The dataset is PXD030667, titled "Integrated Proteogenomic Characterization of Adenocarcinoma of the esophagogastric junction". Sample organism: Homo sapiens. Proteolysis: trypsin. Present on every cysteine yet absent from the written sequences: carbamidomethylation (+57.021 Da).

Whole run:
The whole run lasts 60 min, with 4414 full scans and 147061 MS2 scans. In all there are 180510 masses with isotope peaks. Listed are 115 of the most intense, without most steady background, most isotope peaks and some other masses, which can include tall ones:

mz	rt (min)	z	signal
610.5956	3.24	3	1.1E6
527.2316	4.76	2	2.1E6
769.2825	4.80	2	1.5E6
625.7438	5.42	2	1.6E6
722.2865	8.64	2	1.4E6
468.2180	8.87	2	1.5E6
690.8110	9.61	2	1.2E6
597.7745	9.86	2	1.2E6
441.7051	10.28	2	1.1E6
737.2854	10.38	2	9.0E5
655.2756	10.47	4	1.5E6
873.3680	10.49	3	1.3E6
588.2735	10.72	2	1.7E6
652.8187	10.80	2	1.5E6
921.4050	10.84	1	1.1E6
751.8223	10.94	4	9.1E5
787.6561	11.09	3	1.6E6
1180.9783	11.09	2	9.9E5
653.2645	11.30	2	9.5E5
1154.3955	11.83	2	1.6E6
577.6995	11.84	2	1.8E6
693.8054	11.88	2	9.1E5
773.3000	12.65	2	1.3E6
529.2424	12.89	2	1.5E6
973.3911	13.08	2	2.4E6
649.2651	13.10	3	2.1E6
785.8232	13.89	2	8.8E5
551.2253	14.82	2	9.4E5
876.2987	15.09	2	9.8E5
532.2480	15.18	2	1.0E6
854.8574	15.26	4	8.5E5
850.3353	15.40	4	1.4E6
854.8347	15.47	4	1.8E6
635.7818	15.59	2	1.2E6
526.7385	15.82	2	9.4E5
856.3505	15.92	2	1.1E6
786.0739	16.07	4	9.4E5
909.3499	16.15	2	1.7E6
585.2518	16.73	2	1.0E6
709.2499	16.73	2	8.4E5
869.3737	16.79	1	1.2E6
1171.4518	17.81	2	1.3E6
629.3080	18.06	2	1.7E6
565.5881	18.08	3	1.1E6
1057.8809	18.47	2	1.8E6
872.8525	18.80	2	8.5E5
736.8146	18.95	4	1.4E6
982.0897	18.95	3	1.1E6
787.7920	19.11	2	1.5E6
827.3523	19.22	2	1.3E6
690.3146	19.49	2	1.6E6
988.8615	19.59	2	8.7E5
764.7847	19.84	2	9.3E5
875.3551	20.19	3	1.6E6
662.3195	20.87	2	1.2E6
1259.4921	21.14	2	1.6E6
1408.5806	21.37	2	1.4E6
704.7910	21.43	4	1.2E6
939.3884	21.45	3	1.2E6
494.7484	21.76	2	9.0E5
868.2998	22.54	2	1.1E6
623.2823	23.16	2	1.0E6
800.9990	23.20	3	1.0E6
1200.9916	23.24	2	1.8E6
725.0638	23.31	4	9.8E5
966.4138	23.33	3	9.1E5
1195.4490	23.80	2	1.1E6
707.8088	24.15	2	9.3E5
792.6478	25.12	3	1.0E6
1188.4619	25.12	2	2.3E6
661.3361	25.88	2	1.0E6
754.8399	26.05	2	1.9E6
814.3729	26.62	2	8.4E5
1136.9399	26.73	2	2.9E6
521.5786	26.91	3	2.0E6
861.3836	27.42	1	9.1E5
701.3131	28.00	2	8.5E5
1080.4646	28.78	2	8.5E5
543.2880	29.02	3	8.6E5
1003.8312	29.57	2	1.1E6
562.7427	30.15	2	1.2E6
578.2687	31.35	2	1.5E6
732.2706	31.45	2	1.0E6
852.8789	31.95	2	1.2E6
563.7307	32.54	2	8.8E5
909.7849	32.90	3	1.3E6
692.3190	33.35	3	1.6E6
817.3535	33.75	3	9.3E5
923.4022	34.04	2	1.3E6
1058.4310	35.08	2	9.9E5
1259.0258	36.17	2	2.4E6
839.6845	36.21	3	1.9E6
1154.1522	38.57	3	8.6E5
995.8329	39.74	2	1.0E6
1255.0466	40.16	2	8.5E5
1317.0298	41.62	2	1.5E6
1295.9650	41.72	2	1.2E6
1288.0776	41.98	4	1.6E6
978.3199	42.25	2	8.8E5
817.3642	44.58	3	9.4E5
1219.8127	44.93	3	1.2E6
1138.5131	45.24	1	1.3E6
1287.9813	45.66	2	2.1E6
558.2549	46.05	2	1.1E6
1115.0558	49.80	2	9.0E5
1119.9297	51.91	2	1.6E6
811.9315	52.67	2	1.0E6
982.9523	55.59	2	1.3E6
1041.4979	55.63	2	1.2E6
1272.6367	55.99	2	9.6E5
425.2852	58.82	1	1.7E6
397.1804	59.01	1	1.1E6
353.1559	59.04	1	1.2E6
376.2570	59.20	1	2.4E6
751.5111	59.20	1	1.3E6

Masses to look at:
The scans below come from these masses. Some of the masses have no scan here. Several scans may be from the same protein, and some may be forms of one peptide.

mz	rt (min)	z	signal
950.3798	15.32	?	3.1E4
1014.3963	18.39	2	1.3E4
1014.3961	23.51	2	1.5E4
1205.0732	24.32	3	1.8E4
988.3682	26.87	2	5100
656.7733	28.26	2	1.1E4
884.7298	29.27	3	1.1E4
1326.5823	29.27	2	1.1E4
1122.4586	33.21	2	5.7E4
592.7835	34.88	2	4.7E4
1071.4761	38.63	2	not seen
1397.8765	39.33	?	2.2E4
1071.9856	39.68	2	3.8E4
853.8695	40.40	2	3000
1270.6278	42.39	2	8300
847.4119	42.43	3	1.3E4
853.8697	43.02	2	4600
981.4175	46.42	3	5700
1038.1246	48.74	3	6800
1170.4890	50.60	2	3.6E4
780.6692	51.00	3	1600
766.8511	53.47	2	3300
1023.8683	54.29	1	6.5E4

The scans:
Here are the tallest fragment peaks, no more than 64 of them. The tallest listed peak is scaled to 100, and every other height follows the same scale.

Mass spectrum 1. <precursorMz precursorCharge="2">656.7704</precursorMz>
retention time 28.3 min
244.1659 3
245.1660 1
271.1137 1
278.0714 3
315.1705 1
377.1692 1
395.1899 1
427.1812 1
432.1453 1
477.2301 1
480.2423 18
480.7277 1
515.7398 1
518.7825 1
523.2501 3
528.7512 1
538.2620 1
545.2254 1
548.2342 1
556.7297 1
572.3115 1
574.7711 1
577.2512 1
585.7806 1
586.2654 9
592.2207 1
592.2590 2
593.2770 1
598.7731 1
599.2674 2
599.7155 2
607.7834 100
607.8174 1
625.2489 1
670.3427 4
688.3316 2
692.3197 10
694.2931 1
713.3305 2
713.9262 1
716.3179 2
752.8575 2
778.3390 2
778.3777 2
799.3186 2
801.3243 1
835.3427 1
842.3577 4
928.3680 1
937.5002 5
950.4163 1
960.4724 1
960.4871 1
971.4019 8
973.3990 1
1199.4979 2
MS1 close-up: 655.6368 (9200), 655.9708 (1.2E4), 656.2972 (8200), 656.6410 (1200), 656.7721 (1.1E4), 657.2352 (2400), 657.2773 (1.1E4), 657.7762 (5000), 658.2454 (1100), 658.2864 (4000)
Plausible peptides: no reliable match

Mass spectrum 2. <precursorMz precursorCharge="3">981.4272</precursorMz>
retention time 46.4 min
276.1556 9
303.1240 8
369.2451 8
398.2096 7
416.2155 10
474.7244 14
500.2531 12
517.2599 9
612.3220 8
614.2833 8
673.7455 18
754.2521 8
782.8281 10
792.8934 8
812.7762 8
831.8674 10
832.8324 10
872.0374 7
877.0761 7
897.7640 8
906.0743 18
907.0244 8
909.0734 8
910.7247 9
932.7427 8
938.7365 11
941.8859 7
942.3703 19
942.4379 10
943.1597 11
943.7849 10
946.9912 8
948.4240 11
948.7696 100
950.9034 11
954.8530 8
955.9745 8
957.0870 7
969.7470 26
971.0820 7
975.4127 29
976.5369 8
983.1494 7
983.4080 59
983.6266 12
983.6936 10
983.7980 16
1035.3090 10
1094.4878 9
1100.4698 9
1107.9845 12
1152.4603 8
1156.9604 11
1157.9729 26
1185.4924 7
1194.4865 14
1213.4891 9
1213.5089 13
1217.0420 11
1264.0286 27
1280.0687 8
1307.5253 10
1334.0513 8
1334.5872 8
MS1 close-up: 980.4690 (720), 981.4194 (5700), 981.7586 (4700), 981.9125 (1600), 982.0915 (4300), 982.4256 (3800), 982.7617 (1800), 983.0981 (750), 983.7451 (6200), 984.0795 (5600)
Plausible peptides:
* AGSISTLDSLDFARY[+79.9663]SDDGNRETDEK | more likely than not, 75%
* AGSISTLDSLDFARYS[+79.9663]DDGNRETDEK | less likely, 15%
Too few site-determining ions to place the modification firmly.
Protein: RAB11-binding protein RELCH (RELCH, Q9P260)
Fragment assignments for the leading candidate: 276.1556 y2+, 398.2096 b5-H2O+, 416.2155 b5+, 474.7244 y8++, 517.2599 b6+, 832.8324 y13++, 938.7365 y24+++, 941.8859 y15++, 948.4240 y8+, 948.7696 parent-H3PO4+++, 975.4127 parent-H2O+++, 1156.9604 y19++, 1213.5089 y20++, 1217.0420 b22-H2O++, 1264.0286 y21++, 1307.5253 y22++, 1334.0513 b24++

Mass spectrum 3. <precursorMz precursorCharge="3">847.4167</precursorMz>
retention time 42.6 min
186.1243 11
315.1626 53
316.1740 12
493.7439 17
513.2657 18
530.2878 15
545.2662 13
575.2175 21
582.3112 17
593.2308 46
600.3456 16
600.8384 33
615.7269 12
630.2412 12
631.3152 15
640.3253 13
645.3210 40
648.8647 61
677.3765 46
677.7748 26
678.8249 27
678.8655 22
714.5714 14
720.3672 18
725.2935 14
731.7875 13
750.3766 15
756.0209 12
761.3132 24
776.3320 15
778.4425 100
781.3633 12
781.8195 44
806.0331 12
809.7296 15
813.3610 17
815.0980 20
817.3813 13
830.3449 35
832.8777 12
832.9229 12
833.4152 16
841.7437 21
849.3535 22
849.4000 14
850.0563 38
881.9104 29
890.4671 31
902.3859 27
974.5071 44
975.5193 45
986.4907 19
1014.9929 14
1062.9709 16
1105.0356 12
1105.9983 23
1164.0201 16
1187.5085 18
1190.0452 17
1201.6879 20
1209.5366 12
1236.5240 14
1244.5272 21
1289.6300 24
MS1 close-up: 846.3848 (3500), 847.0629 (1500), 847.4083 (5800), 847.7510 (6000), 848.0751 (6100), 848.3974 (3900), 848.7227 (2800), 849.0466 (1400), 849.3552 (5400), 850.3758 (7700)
Plausible peptides:
* NLSPT[+79.9663]PASPNQGPPPQVPVSPGPPK | about even, 45%
* NLS[+79.9663]PTPASPNQGPPPQVPVSPGPPK | about even, 40%
* anything else | less likely, 15%
Too few site-determining ions to place the modification firmly.
Protein: Endoplasmic reticulum junction formation protein lunapark (LNPK, Q9C0E8)
Fragment assignments for the leading candidate: 315.1626 b3+, 575.2175 b5-H2O+, 593.2308 b5+, 600.3456 y12++, 648.8647 y13++, 677.3765 y14++, 750.3766 b8-H3PO4+, 761.3132 b7+, 778.4425 y8+, 830.3449 b8-H2O+, 841.7437 parent-NH3+++, 890.4671 y18++, 974.5071 y20++, 1105.0356 y22-NH3++, 1187.5085 b11+, 1244.5272 b12+

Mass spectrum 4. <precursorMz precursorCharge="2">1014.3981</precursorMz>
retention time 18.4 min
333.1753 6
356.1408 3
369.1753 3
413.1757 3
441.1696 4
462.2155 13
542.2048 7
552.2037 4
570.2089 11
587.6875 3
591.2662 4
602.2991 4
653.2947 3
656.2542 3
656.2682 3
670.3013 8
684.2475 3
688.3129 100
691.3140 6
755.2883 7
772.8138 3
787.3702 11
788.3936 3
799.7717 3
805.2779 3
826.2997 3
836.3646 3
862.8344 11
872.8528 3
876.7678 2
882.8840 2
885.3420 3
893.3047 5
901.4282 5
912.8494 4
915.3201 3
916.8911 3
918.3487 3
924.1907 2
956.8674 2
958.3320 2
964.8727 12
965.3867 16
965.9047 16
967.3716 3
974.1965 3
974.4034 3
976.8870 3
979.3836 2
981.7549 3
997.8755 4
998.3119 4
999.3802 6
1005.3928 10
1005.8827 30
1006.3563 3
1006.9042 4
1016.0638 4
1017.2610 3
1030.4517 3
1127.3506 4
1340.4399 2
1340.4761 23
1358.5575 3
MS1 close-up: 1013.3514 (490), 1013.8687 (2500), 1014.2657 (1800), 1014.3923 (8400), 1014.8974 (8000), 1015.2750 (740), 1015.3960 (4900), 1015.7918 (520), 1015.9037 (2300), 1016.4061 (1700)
Plausible peptides:
* SSEHENAY[+79.9663]ENVPEEEGK | almost certain, 99%
Protein: PDZK1-interacting protein 1 (PDZK1IP1, Q13113)
Fragment assignments: 333.1753 y3+, 356.1408 internal PEE, 413.1757 a4+, 441.1696 b4+, 462.2155 y4+, 542.2048 internal PEEEG, 552.2037 b5-H2O+, 570.2089 b5+, 591.2662 y5+, 656.2542 a6+, 670.3013 y6-H2O+, 684.2475 b6+, 688.3129 y6+, 755.2883 b7+, 787.3702 y7+, 862.8344 y14++, 901.4282 y8+, 912.8494 b15++, 918.3487 y15-H2O++, 965.3867 parent-H3PO4++, 998.3119 b8+, 1005.3928 parent-H2O++, 1005.8827 parent-NH3++, 1030.4517 y9+, 1127.3506 b9+, 1340.4761 b11+

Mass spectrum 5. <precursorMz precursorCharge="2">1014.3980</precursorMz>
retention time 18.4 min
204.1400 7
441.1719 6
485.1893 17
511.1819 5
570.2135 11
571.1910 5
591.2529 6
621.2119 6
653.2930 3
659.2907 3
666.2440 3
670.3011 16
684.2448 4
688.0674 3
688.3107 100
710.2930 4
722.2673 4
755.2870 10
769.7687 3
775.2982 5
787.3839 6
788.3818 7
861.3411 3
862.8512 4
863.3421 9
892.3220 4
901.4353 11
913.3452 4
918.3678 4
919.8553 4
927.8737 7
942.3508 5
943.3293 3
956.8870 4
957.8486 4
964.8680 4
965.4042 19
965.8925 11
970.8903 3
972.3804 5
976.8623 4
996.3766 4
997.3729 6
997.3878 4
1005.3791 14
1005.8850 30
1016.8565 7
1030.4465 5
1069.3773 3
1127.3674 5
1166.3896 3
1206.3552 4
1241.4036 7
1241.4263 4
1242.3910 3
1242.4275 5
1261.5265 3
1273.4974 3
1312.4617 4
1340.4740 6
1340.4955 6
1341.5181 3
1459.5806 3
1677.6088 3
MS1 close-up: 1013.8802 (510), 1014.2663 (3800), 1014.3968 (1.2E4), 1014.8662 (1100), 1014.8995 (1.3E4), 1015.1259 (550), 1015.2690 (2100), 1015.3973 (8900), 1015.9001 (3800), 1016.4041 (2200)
Same precursor as scan 4 and at about the same time. Recurring here: that scan's b7+, b9+, b11+, y5+, y6+, y7+, y8+ and y14++.
Plausible peptides:
* SSEHENAY[+79.9663]ENVPEEEGK | almost certain, 99%
Protein: PDZK1-interacting protein 1 (PDZK1IP1, Q13113)
Fragment assignments: 441.1719 b4+, 485.1893 internal PEEE, 570.2135 b5+, 591.2529 y5+, 621.2119 b10++, 666.2440 b6-H2O+, 670.3011 y6-H2O+, 684.2448 b6+, 688.3107 y6+, 755.2870 b7+, 787.3839 y7+, 862.8512 y14++, 901.4353 y8+, 918.3678 y15-H2O++, 965.4042 parent-H3PO4++, 970.8903 y16++, 1005.3791 parent-H2O++, 1005.8850 parent-NH3++, 1127.3674 b9+, 1241.4036 b10+, 1273.4974 y10+, 1340.4740 b11+, 1677.6088 b14-H2O+

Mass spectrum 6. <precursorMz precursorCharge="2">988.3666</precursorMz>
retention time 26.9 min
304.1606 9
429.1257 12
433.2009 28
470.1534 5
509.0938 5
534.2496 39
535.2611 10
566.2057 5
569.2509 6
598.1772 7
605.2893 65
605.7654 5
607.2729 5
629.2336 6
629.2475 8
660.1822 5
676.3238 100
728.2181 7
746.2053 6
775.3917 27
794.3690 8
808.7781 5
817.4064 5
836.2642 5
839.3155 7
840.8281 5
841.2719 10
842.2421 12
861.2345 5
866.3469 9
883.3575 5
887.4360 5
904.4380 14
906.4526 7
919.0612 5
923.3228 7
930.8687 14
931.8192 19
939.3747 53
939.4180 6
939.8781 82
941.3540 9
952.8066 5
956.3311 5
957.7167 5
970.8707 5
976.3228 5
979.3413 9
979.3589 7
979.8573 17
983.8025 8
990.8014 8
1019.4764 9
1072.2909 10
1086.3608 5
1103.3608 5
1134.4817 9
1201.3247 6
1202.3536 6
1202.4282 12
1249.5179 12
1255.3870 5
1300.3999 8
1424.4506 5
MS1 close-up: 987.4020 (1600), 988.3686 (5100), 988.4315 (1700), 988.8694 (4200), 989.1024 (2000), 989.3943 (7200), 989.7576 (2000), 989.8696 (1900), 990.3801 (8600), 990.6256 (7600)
Plausible peptides:
* LSDS[+79.9663]DEDDDEVAATEER | highly likely, 85%
* LS[+79.9663]DSDEDDDEVAATEER | less likely, 15%
Too few site-determining ions to place the modification firmly.
Protein: RAB11-binding protein RELCH (RELCH, Q9P260)
Fragment assignments for the leading candidate: 304.1606 y2+, 433.2009 y3+, 534.2496 y4+, 598.1772 b5+, 605.2893 y5+, 629.2475 b6-H3PO4+, 676.3238 y6+, 775.3917 y7+, 839.3155 y15-H3PO4++, 842.2421 b7+, 904.4380 y8+, 923.3228 y16-NH3++, 931.8192 y16++, 939.3747 parent-H3PO4++, 939.8781 parent-H3PO4++ iso1, 979.3589 parent-H2O++, 979.8573 parent-NH3++, 1019.4764 y9+, 1072.2909 b9+, 1103.3608 b10-H3PO4+, 1134.4817 y10+, 1201.3247 b10+, 1202.4282 b11-H3PO4+, 1249.5179 y11+, 1300.3999 b11+, 1424.4506 b13-H2O+

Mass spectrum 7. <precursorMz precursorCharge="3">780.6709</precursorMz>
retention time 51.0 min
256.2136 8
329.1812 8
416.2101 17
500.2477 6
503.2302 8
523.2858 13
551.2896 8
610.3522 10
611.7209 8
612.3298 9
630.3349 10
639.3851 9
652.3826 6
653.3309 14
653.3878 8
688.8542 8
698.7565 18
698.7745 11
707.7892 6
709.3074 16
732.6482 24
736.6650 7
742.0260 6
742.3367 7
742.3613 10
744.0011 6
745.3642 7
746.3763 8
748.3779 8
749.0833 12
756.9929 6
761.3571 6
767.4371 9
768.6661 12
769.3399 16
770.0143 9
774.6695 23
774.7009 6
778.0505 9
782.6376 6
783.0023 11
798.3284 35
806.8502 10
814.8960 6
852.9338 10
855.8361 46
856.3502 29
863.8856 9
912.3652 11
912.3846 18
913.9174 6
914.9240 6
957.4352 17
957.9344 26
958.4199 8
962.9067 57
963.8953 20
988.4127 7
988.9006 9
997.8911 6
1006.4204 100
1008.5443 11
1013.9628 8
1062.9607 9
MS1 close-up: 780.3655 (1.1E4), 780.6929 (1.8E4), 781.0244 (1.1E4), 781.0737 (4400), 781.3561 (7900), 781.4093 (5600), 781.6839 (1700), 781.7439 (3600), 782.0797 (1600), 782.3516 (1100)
Plausible peptides:
* AGSISTLDSLDFARYS[+79.9663]DDGNR | more likely than not, 70%
* AGSISTLDS[+79.9663]LDFARYSDDGNR | less likely, 15%
* anything else | less likely, 15%
Too few site-determining ions to place the modification firmly.
Protein: RAB11-binding protein RELCH (RELCH, Q9P260)
Fragment assignments for the leading candidate: 329.1812 b4+, 416.2101 b5+, 612.3298 b7-H2O+, 630.3349 b7+, 745.3642 b8+, 756.9929 y20+++, 774.6695 parent-H2O+++, 798.3284 y13++, 806.8502 y14-H3PO4++, 855.8361 y14++, 912.3846 y15++, 913.9174 y16-H3PO4++, 957.4352 y17-H3PO4++, 957.9344 y17-H3PO4++ iso1, 962.9067 y16++, 988.9006 b18-H2O++, 997.8911 y17-NH3++, 1006.4204 y17++, 1013.9628 y18-H3PO4++, 1062.9607 y18++

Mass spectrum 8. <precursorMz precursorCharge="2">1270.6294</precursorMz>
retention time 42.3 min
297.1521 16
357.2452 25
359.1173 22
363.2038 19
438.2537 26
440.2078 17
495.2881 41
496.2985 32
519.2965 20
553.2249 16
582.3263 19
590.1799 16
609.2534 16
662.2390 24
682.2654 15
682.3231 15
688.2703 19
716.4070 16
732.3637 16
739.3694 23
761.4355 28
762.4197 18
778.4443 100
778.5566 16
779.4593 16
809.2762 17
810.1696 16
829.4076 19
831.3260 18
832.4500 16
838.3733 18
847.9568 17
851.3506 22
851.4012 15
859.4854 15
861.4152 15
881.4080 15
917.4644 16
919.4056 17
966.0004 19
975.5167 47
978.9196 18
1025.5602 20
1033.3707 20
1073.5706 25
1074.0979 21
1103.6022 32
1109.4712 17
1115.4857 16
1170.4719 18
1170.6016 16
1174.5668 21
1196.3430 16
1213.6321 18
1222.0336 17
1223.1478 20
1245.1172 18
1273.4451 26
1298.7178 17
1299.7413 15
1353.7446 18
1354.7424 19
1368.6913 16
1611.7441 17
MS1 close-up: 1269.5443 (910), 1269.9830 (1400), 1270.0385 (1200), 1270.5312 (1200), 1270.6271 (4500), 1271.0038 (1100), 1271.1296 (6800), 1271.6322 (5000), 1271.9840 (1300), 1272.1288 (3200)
Plausible peptides:
* NLS[+79.9663]PTPASPNQGPPPQVPVSPGPPK | more likely than not, 70%
* NLSPTPAS[+79.9663]PNQGPPPQVPVSPGPPK | less likely, 15%
* anything else | less likely, 15%
Too few site-determining ions to place the modification firmly.
Protein: Endoplasmic reticulum junction formation protein lunapark (LNPK, Q9C0E8)
Fragment assignments for the leading candidate: 297.1521 b3-H3PO4+, 495.2881 y5+, 519.2965 internal PPPQV, 582.3263 y6+, 778.4443 y8+, 831.3260 b8-NH3+, 917.4644 y19-NH3++, 966.0004 y20-NH3++, 1073.5706 y22++, 1170.4719 b11-NH3+, 1213.6321 y24++, 1353.7446 y14+, 1354.7424 y14+ iso1

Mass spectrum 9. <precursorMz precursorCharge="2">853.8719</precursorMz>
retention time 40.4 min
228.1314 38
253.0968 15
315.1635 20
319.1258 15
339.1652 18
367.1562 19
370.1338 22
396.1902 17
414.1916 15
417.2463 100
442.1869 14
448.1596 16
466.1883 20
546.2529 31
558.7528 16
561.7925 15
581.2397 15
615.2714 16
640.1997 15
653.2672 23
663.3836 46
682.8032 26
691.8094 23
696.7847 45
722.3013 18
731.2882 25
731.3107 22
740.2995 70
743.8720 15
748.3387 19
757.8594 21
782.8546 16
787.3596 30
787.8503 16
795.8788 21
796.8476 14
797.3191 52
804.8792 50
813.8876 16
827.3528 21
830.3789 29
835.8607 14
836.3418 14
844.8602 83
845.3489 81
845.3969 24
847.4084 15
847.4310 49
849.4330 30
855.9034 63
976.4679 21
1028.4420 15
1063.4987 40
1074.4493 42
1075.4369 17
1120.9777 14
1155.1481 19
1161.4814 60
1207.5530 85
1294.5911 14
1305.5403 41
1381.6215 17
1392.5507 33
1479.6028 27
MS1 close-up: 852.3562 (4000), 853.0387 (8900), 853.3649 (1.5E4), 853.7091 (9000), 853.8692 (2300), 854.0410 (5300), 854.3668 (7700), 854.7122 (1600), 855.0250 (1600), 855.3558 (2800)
Plausible peptides:
* LNSSGSSEDS[+79.9663]FVEIR | almost certain, 99%
Protein: Optineurin (OPTN, Q96CV9)
Fragment assignments: 228.1314 b2+, 315.1635 b3+, 319.1258 internal SSGS, 417.2463 y3+, 442.1869 b5-NH3+, 546.2529 b6+, 581.2397 y9++, 615.2714 b7-H2O+, 653.2672 y11++, 663.3836 y5+, 696.7847 y12++, 731.2882 y13-H2O++, 740.2995 y13++, 748.3387 y14-H3PO4++, 797.3191 y14++, 804.8792 parent-H3PO4++, 830.3789 y6+, 844.8602 parent-H2O++, 845.3489 parent-NH3++, 847.4310 y7-H3PO4+, 976.4679 y8-H3PO4+, 1063.4987 y9-H3PO4+, 1074.4493 y8+, 1161.4814 y9+, 1207.5530 y11-H3PO4+, 1294.5911 y12-H3PO4+, 1305.5403 y11+, 1381.6215 y13-H3PO4+, 1392.5507 y12+, 1479.6028 y13+

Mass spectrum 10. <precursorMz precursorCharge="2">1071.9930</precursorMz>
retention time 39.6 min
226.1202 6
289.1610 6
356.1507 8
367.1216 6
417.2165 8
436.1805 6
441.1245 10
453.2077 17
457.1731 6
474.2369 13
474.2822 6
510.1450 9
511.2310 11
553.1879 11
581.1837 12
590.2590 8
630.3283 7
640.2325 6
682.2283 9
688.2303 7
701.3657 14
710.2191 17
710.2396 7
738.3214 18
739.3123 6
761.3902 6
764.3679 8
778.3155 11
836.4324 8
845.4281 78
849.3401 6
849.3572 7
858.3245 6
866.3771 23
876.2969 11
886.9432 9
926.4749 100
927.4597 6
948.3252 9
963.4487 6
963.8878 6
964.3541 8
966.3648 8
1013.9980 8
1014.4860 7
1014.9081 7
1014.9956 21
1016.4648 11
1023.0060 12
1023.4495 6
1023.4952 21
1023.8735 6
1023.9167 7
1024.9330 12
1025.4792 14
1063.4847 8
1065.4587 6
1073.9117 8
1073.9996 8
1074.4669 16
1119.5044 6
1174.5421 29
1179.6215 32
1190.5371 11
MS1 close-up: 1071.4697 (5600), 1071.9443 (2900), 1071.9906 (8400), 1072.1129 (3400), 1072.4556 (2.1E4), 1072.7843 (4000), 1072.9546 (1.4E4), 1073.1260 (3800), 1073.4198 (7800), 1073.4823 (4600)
Plausible peptides:
* QSGT[+79.9663]PPGMGAPGVPGAAGVGGAGGR | highly likely, 90%
* QS[+79.9663]GTPPGMGAPGVPGAAGVGGAGGR | less likely, 10%
Too few site-determining ions to place the modification firmly.
Protein: RAB11-binding protein RELCH (RELCH, Q9P260)
Fragment assignments for the leading candidate: 289.1610 y3+, 356.1507 b4-H3PO4+, 417.2165 y5+, 453.2077 b5-H3PO4+, 474.2369 y6+, 511.2310 internal PPGMGA, 630.3283 y8+, 688.2303 b7-NH3+, 701.3657 y9+, 738.3214 b8-H3PO4+, 845.4281 y21++, 866.3771 b10-H3PO4+, 876.2969 b9-NH3+, 886.9432 y22-H3PO4++, 926.4749 y12+, 964.3541 b10+, 1023.0060 parent-H3PO4++, 1063.4847 parent-NH3++, 1119.5044 b13-H3PO4+, 1179.6215 y15+

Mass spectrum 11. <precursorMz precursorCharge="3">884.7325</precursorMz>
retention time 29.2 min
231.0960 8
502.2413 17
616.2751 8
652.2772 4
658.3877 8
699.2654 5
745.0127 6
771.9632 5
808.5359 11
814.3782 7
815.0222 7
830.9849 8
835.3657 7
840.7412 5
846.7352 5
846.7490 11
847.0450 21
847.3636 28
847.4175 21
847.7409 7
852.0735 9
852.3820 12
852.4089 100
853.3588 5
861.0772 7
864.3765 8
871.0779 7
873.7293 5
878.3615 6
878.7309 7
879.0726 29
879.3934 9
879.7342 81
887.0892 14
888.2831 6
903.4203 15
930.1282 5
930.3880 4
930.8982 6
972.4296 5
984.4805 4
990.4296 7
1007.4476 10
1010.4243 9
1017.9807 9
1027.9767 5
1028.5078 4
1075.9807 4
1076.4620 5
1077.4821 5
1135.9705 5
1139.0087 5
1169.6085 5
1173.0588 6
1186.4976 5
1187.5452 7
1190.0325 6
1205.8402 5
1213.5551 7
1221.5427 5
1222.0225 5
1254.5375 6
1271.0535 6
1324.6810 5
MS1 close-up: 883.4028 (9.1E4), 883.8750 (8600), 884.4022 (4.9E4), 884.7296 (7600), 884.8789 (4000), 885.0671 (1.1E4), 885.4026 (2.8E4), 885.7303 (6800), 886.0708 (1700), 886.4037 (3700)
Plausible peptides:
* IPATEQTNQVIEKAS[+79.9663]DSEEPEEK | about even, 60%
* anything else | about even, 40%
Protein: Endoplasmic reticulum junction formation protein lunapark (LNPK, Q9C0E8), if the peptide is right
Fragment assignments: 835.3657 y14++, 847.0450 y22+++, 847.3636 y7+, 852.0735 parent-H3PO4+++, 878.7309 parent-H2O+++, 879.0726 parent-NH3+++, 903.4203 b16++, 1075.9807 b19++, 1221.5427 y21++, 1324.6810 b12+

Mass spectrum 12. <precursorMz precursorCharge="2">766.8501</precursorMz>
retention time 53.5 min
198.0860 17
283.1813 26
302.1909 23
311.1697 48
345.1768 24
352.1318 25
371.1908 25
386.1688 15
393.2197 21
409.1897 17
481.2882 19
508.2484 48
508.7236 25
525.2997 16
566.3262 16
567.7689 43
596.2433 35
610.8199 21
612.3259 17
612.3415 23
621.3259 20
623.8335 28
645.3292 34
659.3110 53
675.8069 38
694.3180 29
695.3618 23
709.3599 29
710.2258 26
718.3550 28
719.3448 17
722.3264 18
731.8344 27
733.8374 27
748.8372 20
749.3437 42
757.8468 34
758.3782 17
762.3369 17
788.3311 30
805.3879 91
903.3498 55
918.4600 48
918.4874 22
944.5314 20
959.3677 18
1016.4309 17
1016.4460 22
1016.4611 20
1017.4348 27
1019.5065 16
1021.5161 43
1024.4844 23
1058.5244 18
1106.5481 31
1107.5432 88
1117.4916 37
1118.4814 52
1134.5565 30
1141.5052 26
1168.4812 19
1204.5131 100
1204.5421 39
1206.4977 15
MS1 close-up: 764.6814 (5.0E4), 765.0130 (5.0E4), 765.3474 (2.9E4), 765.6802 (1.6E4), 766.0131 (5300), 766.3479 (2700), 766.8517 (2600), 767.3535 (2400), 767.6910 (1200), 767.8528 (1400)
Plausible peptides:
* AGSISTLDS[+79.9663]LDFAR | almost certain, 99%
Protein: RAB11-binding protein RELCH (RELCH, Q9P260)
Fragment assignments: 198.0860 b3-H2O+, 311.1697 b4-H2O+, 345.1768 internal GSIS, 393.2197 y3+, 508.2484 y4+, 508.7236 y8++, 612.3415 b7-H2O+, 621.3259 y5+, 659.3110 y11++, 694.3180 y12-NH3++, 722.3264 y13-H2O++, 757.8468 parent-H2O++, 788.3311 y6+, 805.3879 y7-H3PO4+, 903.3498 y7+, 918.4600 y8-H3PO4+, 1016.4460 y8+, 1019.5065 y9-H3PO4+, 1106.5481 y10-H3PO4+, 1117.4916 y9+, 1204.5131 y10+

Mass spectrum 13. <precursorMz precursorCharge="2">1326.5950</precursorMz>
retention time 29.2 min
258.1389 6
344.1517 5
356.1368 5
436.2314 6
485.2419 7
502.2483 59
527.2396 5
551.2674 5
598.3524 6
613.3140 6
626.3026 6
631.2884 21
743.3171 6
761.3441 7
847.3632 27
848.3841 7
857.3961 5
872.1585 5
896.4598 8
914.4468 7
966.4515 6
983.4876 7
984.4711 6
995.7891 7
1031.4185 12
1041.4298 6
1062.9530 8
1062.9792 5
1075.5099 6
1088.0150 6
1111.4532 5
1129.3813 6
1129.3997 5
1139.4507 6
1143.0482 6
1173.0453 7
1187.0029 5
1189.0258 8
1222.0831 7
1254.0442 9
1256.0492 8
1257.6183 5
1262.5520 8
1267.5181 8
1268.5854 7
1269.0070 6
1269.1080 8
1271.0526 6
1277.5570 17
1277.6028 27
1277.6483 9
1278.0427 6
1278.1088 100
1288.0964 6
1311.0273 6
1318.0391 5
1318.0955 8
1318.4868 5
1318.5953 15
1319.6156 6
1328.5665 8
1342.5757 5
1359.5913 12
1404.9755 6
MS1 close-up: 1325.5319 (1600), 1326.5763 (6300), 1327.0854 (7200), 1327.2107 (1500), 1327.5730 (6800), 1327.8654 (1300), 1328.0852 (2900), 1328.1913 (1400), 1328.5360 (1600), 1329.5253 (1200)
Plausible peptides:
* IPATEQTNQVIEKAS[+79.9663]DSEEPEEK | highly likely, 90%
Protein: Endoplasmic reticulum junction formation protein lunapark (LNPK, Q9C0E8)
Fragment assignments: 502.2483 y4+, 631.2884 y5+, 743.3171 y6-NH3+, 847.3632 y7+, 966.4515 b9-NH3+, 983.4876 b9+, 1031.4185 y9-H3PO4+, 1075.5099 b20-H3PO4++, 1129.3997 y9+, 1189.0258 b21++, 1277.6028 parent-H3PO4++, 1318.0955 parent-NH3++, 1318.5953 parent-NH3++ iso1, 1359.5913 y12-H3PO4+

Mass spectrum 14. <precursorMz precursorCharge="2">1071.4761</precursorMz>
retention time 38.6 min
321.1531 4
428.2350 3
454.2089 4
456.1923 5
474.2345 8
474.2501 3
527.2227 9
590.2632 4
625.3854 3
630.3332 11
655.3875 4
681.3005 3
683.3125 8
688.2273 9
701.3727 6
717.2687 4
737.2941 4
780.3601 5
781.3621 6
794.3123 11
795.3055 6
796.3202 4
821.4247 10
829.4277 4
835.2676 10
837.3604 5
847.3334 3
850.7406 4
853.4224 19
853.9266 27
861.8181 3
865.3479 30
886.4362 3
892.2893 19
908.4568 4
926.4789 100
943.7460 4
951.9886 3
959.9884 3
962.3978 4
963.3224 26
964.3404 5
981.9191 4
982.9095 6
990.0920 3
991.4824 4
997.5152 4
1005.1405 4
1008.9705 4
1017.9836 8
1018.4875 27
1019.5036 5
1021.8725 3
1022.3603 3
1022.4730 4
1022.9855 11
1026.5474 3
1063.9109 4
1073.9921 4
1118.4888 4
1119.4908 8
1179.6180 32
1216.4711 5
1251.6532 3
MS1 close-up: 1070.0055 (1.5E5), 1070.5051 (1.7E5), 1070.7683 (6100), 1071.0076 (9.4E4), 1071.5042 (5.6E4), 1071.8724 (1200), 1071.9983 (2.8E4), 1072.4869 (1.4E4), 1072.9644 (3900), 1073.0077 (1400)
Compared with scan 10, the neutral mass is about 1.03 Da lighter. Recurring here: scan 10's y6+, y8+, y9+, y12+ and y15+. Moved by the same mass: that scan's b10+ to 963.3224.
Plausible peptides:
* [-17.0265]-QSGT[+79.9663]PPGM[+15.9949]GAPGVPGAAGVGGAGGR | more likely than not, 70%
* [-17.0265]-QS[+79.9663]GTPPGM[+15.9949]GAPGVPGAAGVGGAGGR | less likely, 15%
Too few site-determining ions to place the modification firmly.
Protein: RAB11-binding protein RELCH (RELCH, Q9P260)
Fragment assignments for the leading candidate: 456.1923 internal PPGM[+15.9949]G, 474.2345 y6+, 590.2632 b7-H3PO4+, 630.3332 y8+, 688.2273 b7+, 701.3727 y9+, 737.2941 b8-H3PO4+, 794.3123 b9-H3PO4+, 821.4247 y21-CH4SO++, 829.4277 y11+, 835.2676 b8+, 853.4224 y21++, 853.9266 y21++ iso1, 865.3479 b10-H3PO4+, 892.2893 b9+, 926.4789 y12+, 962.3978 b11-H3PO4+, 963.3224 b10+, 1022.4730 parent-H3PO4++, 1118.4888 b13-H3PO4+, 1179.6180 y15+, 1216.4711 b13+

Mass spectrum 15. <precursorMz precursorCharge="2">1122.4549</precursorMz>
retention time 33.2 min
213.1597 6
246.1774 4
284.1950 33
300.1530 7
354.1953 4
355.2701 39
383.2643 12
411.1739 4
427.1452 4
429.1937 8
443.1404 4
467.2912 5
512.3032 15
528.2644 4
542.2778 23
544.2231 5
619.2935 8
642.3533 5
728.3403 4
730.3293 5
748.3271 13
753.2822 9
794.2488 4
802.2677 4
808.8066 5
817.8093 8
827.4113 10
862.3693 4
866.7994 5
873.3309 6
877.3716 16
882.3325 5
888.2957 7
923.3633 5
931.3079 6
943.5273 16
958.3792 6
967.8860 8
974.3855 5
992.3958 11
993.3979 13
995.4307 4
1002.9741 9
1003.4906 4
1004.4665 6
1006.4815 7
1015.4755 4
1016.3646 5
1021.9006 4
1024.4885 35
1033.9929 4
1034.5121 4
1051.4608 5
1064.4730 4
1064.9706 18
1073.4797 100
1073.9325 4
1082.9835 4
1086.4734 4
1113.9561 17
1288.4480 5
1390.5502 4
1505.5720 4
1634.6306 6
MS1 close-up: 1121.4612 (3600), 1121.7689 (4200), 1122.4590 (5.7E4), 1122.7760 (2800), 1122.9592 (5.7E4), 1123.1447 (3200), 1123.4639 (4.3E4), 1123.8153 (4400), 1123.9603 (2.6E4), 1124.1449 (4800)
Plausible peptides: unidentified

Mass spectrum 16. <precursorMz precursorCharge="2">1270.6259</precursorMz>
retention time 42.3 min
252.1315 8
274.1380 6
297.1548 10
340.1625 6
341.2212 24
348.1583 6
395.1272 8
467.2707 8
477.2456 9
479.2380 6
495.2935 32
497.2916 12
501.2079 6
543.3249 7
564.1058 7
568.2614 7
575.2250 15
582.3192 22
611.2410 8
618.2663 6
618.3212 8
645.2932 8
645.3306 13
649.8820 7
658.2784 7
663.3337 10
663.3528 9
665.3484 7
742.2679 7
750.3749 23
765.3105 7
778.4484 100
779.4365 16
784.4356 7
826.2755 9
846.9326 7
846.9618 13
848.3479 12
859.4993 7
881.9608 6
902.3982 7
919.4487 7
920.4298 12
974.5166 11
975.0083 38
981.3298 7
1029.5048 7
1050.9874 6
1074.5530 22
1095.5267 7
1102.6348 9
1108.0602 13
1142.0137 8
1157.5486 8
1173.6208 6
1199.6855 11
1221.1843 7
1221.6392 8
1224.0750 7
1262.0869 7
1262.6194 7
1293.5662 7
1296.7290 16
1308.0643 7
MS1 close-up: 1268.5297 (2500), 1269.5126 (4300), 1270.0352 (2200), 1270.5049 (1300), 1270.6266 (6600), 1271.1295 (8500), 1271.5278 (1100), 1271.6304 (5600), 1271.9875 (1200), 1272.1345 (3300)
Plausible peptides:
* NLS[+79.9663]PTPASPNQGPPPQVPVSPGPPK | highly likely, 95%
Protein: Endoplasmic reticulum junction formation protein lunapark (LNPK, Q9C0E8)
Fragment assignments: 297.1548 b3-H3PO4+, 340.1625 internal PNQ, 341.2212 y3+, 395.1272 b3+, 495.2935 y5+, 575.2250 b5-H2O+, 582.3192 y6+, 663.3528 b7-H3PO4+, 750.3749 b8-H3PO4+, 778.4484 y8+, 846.9618 y17++, 848.3479 b8+, 859.4993 y9-H2O+, 881.9608 y18-NH3++, 974.5166 y20++, 1102.6348 y11+, 1108.0602 y23-H3PO4++, 1199.6855 y12+, 1221.6392 parent-H3PO4++, 1296.7290 y13+

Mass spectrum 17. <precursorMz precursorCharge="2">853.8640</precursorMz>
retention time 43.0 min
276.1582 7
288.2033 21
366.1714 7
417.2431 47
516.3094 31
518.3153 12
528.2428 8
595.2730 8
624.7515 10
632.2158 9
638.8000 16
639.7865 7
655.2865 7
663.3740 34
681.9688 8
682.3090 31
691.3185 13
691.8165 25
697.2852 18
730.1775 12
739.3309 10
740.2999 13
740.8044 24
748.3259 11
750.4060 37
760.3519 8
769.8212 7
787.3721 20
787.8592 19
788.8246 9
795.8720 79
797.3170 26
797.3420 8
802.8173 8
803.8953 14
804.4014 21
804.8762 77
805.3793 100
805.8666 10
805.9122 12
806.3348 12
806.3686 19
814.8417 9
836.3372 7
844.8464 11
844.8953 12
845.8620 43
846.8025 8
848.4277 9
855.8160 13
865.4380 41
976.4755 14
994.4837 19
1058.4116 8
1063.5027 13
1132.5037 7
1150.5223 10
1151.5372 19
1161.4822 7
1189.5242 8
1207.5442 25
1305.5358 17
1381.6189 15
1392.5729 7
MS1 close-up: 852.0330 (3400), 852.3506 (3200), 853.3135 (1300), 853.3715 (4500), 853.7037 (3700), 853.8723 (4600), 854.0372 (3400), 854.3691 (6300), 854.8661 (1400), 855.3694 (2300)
Same precursor as scan 9, but 3 min later. A modification may sit on another residue here, which would move the fragments between the two sites. The peaks in common include scan 9's y3+, y5+, y9+, y11+, y12+, y13++ and y14++.
Plausible peptides:
* LNSSGSS[+79.9663]EDSFVEIR | almost certain, 98%
Protein: Optineurin (OPTN, Q96CV9)
Fragment assignments: 288.2033 y2+, 417.2431 y3+, 516.3094 y4+, 528.2428 b6-H2O+, 624.7515 y10++, 663.3740 y5+, 691.3185 y13-H3PO4++, 740.2999 y13++, 748.3259 y14-H3PO4++, 750.4060 y6+, 788.8246 y14-NH3++, 797.3170 y14++, 804.8762 parent-H3PO4++, 805.3793 parent-H3PO4++ iso1, 844.8464 parent-H2O++, 848.4277 y7-NH3+, 865.4380 y7+, 976.4755 y8-H2O+, 994.4837 y8+, 1063.5027 y9-H3PO4+, 1150.5223 y10-H3PO4+, 1161.4822 y9+, 1207.5442 y11-H3PO4+, 1305.5358 y11+, 1381.6189 y13-H3PO4+, 1392.5729 y12+

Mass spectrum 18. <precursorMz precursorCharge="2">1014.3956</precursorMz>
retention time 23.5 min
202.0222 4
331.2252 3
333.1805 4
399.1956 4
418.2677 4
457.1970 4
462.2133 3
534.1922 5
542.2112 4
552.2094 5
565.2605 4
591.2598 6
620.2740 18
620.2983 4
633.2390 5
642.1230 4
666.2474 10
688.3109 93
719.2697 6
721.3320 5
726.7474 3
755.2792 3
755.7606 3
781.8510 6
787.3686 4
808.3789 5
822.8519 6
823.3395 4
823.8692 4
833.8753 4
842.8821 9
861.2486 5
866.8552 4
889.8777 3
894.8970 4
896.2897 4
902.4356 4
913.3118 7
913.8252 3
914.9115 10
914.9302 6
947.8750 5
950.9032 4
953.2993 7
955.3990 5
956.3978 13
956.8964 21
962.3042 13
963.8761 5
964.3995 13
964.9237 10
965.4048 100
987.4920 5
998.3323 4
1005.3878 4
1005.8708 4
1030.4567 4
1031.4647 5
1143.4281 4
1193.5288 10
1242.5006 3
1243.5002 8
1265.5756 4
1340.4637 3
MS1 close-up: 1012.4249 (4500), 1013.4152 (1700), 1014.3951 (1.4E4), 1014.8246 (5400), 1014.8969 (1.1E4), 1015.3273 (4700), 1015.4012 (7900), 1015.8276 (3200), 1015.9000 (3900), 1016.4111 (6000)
Same precursor as scan 5, but 5 min later. A modification may sit on another residue here, which would move the fragments between the two sites. The peaks in common include that scan's b11+, y5+, y6+ and y7+.
Plausible peptides:
* S[+79.9663]SEHENAYENVPEEEGK | highly likely, 95%
Protein: PDZK1-interacting protein 1 (PDZK1IP1, Q13113)
Fragment assignments: 333.1805 y3+, 462.2133 y4+, 552.2094 b5-H3PO4+, 591.2598 y5+, 666.2474 b6-H3PO4+, 688.3109 y6+, 719.2697 b12++, 787.3686 y7+, 822.8519 y14++, 965.4048 parent-H3PO4++, 998.3323 b8+, 1005.3878 parent-H2O++, 1005.8708 parent-NH3++, 1030.4567 y9+, 1031.4647 y9+ iso1, 1143.4281 b10-H3PO4+, 1193.5288 y10+, 1242.5006 b11-H3PO4+, 1340.4637 b11+

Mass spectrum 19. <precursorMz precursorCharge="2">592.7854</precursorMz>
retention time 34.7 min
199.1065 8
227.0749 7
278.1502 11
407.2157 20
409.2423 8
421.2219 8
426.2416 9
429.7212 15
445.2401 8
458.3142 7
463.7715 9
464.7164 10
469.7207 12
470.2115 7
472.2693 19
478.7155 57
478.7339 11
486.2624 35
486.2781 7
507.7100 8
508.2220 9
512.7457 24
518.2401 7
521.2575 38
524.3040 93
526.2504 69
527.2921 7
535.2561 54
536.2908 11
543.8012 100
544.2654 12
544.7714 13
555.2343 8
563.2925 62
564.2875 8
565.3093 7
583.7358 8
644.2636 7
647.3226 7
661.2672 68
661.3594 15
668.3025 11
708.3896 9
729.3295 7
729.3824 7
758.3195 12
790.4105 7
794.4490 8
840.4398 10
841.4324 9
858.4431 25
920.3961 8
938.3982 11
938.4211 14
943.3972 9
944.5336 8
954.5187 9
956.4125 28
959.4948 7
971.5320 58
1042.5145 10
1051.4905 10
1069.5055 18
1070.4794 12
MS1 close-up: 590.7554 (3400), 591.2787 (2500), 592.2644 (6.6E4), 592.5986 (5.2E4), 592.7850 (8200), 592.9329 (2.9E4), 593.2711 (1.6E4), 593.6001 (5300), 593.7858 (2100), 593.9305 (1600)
Plausible peptides:
* KLS[+79.9663]DHPPTLP | almost certain, 99%
Protein: GRB2-related adapter protein 2 (GRAP2, O75791)
Fragment assignments: 199.1065 internal PT, 409.2423 y4-H2O+, 429.7212 b8-H3PO4++, 478.7155 b8++, 486.2624 b9-H3PO4++, 524.3040 y5+, 526.2504 b9-H2O++, 535.2561 b9++, 543.8012 parent-H3PO4++, 563.2925 b5-H3PO4+, 661.2672 b5+, 661.3594 y6+, 758.3195 b6+, 858.4431 b8-H3PO4+, 938.4211 b8-H2O+, 943.3972 y8+, 956.4125 b8+, 971.5320 b9-H3PO4+, 1051.4905 b9-H2O+, 1069.5055 b9+

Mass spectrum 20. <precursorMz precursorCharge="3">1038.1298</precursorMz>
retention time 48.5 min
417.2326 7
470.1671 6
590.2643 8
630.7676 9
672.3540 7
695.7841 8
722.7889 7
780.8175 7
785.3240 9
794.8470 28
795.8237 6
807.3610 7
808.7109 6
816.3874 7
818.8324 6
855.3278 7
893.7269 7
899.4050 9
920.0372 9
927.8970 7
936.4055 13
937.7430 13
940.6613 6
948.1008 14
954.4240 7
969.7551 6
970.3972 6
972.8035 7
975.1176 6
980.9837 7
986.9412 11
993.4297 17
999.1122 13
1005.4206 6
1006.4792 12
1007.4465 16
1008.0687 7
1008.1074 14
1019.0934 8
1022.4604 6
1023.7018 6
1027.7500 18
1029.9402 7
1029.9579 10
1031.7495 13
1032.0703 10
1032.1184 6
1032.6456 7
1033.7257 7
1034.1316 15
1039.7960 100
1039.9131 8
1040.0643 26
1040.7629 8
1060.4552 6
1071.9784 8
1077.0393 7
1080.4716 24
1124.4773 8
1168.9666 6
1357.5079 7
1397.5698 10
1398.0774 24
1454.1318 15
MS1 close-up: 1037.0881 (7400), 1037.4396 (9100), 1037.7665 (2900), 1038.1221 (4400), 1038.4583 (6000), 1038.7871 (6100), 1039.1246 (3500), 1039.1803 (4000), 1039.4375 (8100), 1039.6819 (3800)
Plausible peptides: none found

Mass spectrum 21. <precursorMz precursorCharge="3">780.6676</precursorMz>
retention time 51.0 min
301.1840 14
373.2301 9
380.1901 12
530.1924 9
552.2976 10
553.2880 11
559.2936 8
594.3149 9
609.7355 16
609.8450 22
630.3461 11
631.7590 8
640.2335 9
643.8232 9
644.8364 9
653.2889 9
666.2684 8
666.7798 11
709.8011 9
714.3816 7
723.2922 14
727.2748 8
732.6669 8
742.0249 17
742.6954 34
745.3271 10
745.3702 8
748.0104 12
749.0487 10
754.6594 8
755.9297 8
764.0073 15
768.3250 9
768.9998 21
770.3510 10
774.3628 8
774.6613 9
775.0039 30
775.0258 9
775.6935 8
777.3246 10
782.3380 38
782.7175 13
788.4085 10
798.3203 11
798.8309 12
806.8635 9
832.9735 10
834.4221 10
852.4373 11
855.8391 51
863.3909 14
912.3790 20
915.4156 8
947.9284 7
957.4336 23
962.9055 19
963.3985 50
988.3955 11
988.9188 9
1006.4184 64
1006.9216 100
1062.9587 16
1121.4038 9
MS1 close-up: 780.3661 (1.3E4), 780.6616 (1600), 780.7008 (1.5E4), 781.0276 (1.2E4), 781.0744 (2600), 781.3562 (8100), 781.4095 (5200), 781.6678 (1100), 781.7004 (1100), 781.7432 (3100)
Plausible peptides:
* AGSISTLDSLDFARYS[+79.9663]DDGNR | highly likely, 85%
* anything else | less likely, 15%
Protein: RAB11-binding protein RELCH (RELCH, Q9P260)
Fragment assignments: 630.3461 b7+, 745.3702 b8+, 748.0104 parent-H3PO4+++, 774.6613 parent-H2O+++, 775.0039 parent-NH3+++, 798.3203 y13++, 855.8391 y14++, 863.3909 y15-H3PO4++, 912.3790 y15++, 957.4336 y17-H3PO4++, 962.9055 y16++, 988.9188 b18-H2O++, 1006.4184 y17++, 1006.9216 y17++ iso1, 1062.9587 y18++

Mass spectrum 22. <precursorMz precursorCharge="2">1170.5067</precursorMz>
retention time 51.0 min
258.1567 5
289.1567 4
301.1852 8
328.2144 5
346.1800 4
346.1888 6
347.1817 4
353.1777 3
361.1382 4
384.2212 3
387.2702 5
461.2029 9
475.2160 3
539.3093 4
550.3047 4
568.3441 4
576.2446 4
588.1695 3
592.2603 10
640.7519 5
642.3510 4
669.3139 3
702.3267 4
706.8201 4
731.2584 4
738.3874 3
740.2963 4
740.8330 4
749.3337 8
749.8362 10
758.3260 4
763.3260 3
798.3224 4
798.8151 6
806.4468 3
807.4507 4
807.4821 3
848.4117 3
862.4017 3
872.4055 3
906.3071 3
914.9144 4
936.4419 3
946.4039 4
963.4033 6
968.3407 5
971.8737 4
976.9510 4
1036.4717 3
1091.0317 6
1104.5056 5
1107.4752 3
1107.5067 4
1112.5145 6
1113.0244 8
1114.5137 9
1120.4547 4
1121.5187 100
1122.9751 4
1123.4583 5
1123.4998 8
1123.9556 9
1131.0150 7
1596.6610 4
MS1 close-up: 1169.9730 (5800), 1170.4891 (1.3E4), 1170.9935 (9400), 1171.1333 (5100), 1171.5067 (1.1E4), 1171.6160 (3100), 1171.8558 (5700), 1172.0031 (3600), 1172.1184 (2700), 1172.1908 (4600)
Plausible peptides:
* AGSISTLDSLDFARYS[+79.9663]DDGNR | highly likely, 90%
Protein: RAB11-binding protein RELCH (RELCH, Q9P260)
Fragment assignments: 289.1567 y2+, 346.1800 y3+, 461.2029 y4+, 576.2446 y5+, 640.7519 y10++, 749.3337 y13-H3PO4++, 749.8362 y13-H3PO4++ iso1, 798.3224 y13++, 906.3071 y7+, 1121.5187 parent-H3PO4++

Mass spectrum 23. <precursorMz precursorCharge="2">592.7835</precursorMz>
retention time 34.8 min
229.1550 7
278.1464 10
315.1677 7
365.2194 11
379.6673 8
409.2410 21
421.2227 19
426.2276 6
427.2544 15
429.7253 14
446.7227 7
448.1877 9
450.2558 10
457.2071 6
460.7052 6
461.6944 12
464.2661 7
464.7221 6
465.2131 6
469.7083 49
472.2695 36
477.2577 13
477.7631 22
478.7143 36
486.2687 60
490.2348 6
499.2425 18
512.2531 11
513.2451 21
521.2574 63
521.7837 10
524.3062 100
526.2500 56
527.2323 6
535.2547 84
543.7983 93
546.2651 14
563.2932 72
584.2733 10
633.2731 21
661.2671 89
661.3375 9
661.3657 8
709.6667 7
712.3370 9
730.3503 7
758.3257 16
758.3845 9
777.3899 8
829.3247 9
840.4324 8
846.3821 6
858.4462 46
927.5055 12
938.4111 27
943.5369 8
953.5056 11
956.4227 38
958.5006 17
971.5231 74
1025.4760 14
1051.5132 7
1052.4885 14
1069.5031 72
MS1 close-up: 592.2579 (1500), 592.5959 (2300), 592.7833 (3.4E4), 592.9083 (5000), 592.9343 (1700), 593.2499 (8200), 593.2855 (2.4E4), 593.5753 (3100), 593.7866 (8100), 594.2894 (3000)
The same precursor as scan 19 and at about the same time. Recurring here: scan 19's b5+, b6+, b8+, b8++, b9+, b9++, y5+ and y6+.
Plausible peptides:
* KLS[+79.9663]DHPPTLP | almost certain, 99%
Protein: GRB2-related adapter protein 2 (GRAP2, O75791)
Fragment assignments: 229.1550 y2+, 379.6673 b6++, 409.2410 y4-H2O+, 426.2276 b4-H3PO4+, 427.2544 y4+, 429.7253 b8-H3PO4++, 469.7083 b8-H2O++, 478.7143 b8++, 486.2687 b9-H3PO4++, 524.3062 y5+, 526.2500 b9-H2O++, 535.2547 b9++, 543.7983 parent-H3PO4++, 563.2932 b5-H3PO4+, 584.2733 parent-NH3++, 633.2731 a5+, 661.2671 b5+, 661.3657 y6+, 758.3257 b6+, 758.3845 y7-H2O+, 858.4462 b8-H3PO4+, 938.4111 b8-H2O+, 956.4227 b8+, 958.5006 y9-H3PO4+, 971.5231 b9-H3PO4+, 1051.5132 b9-H2O+, 1052.4885 b9-NH3+, 1069.5031 b9+

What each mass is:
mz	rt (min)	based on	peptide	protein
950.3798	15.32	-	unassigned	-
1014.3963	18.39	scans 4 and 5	SSEHENAY[+79.9663]ENVPEEEGK	PDZK1IP1
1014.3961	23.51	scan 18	S[+79.9663]SEHENAYENVPEEEGK	PDZK1IP1
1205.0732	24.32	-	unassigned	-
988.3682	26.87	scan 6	LSDS[+79.9663]DEDDDEVAATEER (site uncertain)	RELCH
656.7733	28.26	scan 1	unassigned	-
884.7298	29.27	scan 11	IPATEQTNQVIEKAS[+79.9663]DSEEPEEK (uncertain)	LNPK, if the peptide is right
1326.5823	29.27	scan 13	IPATEQTNQVIEKAS[+79.9663]DSEEPEEK	LNPK
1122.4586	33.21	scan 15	unassigned	-
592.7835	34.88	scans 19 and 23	KLS[+79.9663]DHPPTLP	GRAP2
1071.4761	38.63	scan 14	[-17.0265]-QSGT[+79.9663]PPGM[+15.9949]GAPGVPGAAGVGGAGGR (site uncertain)	RELCH
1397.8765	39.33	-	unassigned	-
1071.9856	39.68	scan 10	QSGT[+79.9663]PPGMGAPGVPGAAGVGGAGGR (site uncertain)	RELCH
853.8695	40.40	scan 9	LNSSGSSEDS[+79.9663]FVEIR	OPTN
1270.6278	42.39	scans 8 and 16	NLS[+79.9663]PTPASPNQGPPPQVPVSPGPPK	LNPK
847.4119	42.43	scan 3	NLSPT[+79.9663]PASPNQGPPPQVPVSPGPPK (site uncertain)	LNPK
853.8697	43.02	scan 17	LNSSGSS[+79.9663]EDSFVEIR	OPTN
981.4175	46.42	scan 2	AGSISTLDSLDFARY[+79.9663]SDDGNRETDEK (site uncertain)	RELCH
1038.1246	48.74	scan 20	unassigned	-
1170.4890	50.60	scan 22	AGSISTLDSLDFARYS[+79.9663]DDGNR	RELCH
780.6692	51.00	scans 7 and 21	AGSISTLDSLDFARYS[+79.9663]DDGNR	RELCH
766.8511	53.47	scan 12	AGSISTLDS[+79.9663]LDFAR	RELCH
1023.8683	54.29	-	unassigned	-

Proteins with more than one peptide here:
- Scans 2, 6, 7, 10, 12, 14, 21 and 22: 5 peptides of RAB11-binding protein RELCH (RELCH, Q9P260). These scans cover residues 19-35, 140-164 and 178-203 of its 1216 residues.
- Scans 3, 8, 13 and 16: 2 peptides of Endoplasmic reticulum junction formation protein lunapark (LNPK, Q9C0E8). These scans cover residues 175-199 and 370-392 of its 428 residues. Scan 11 may belong here too.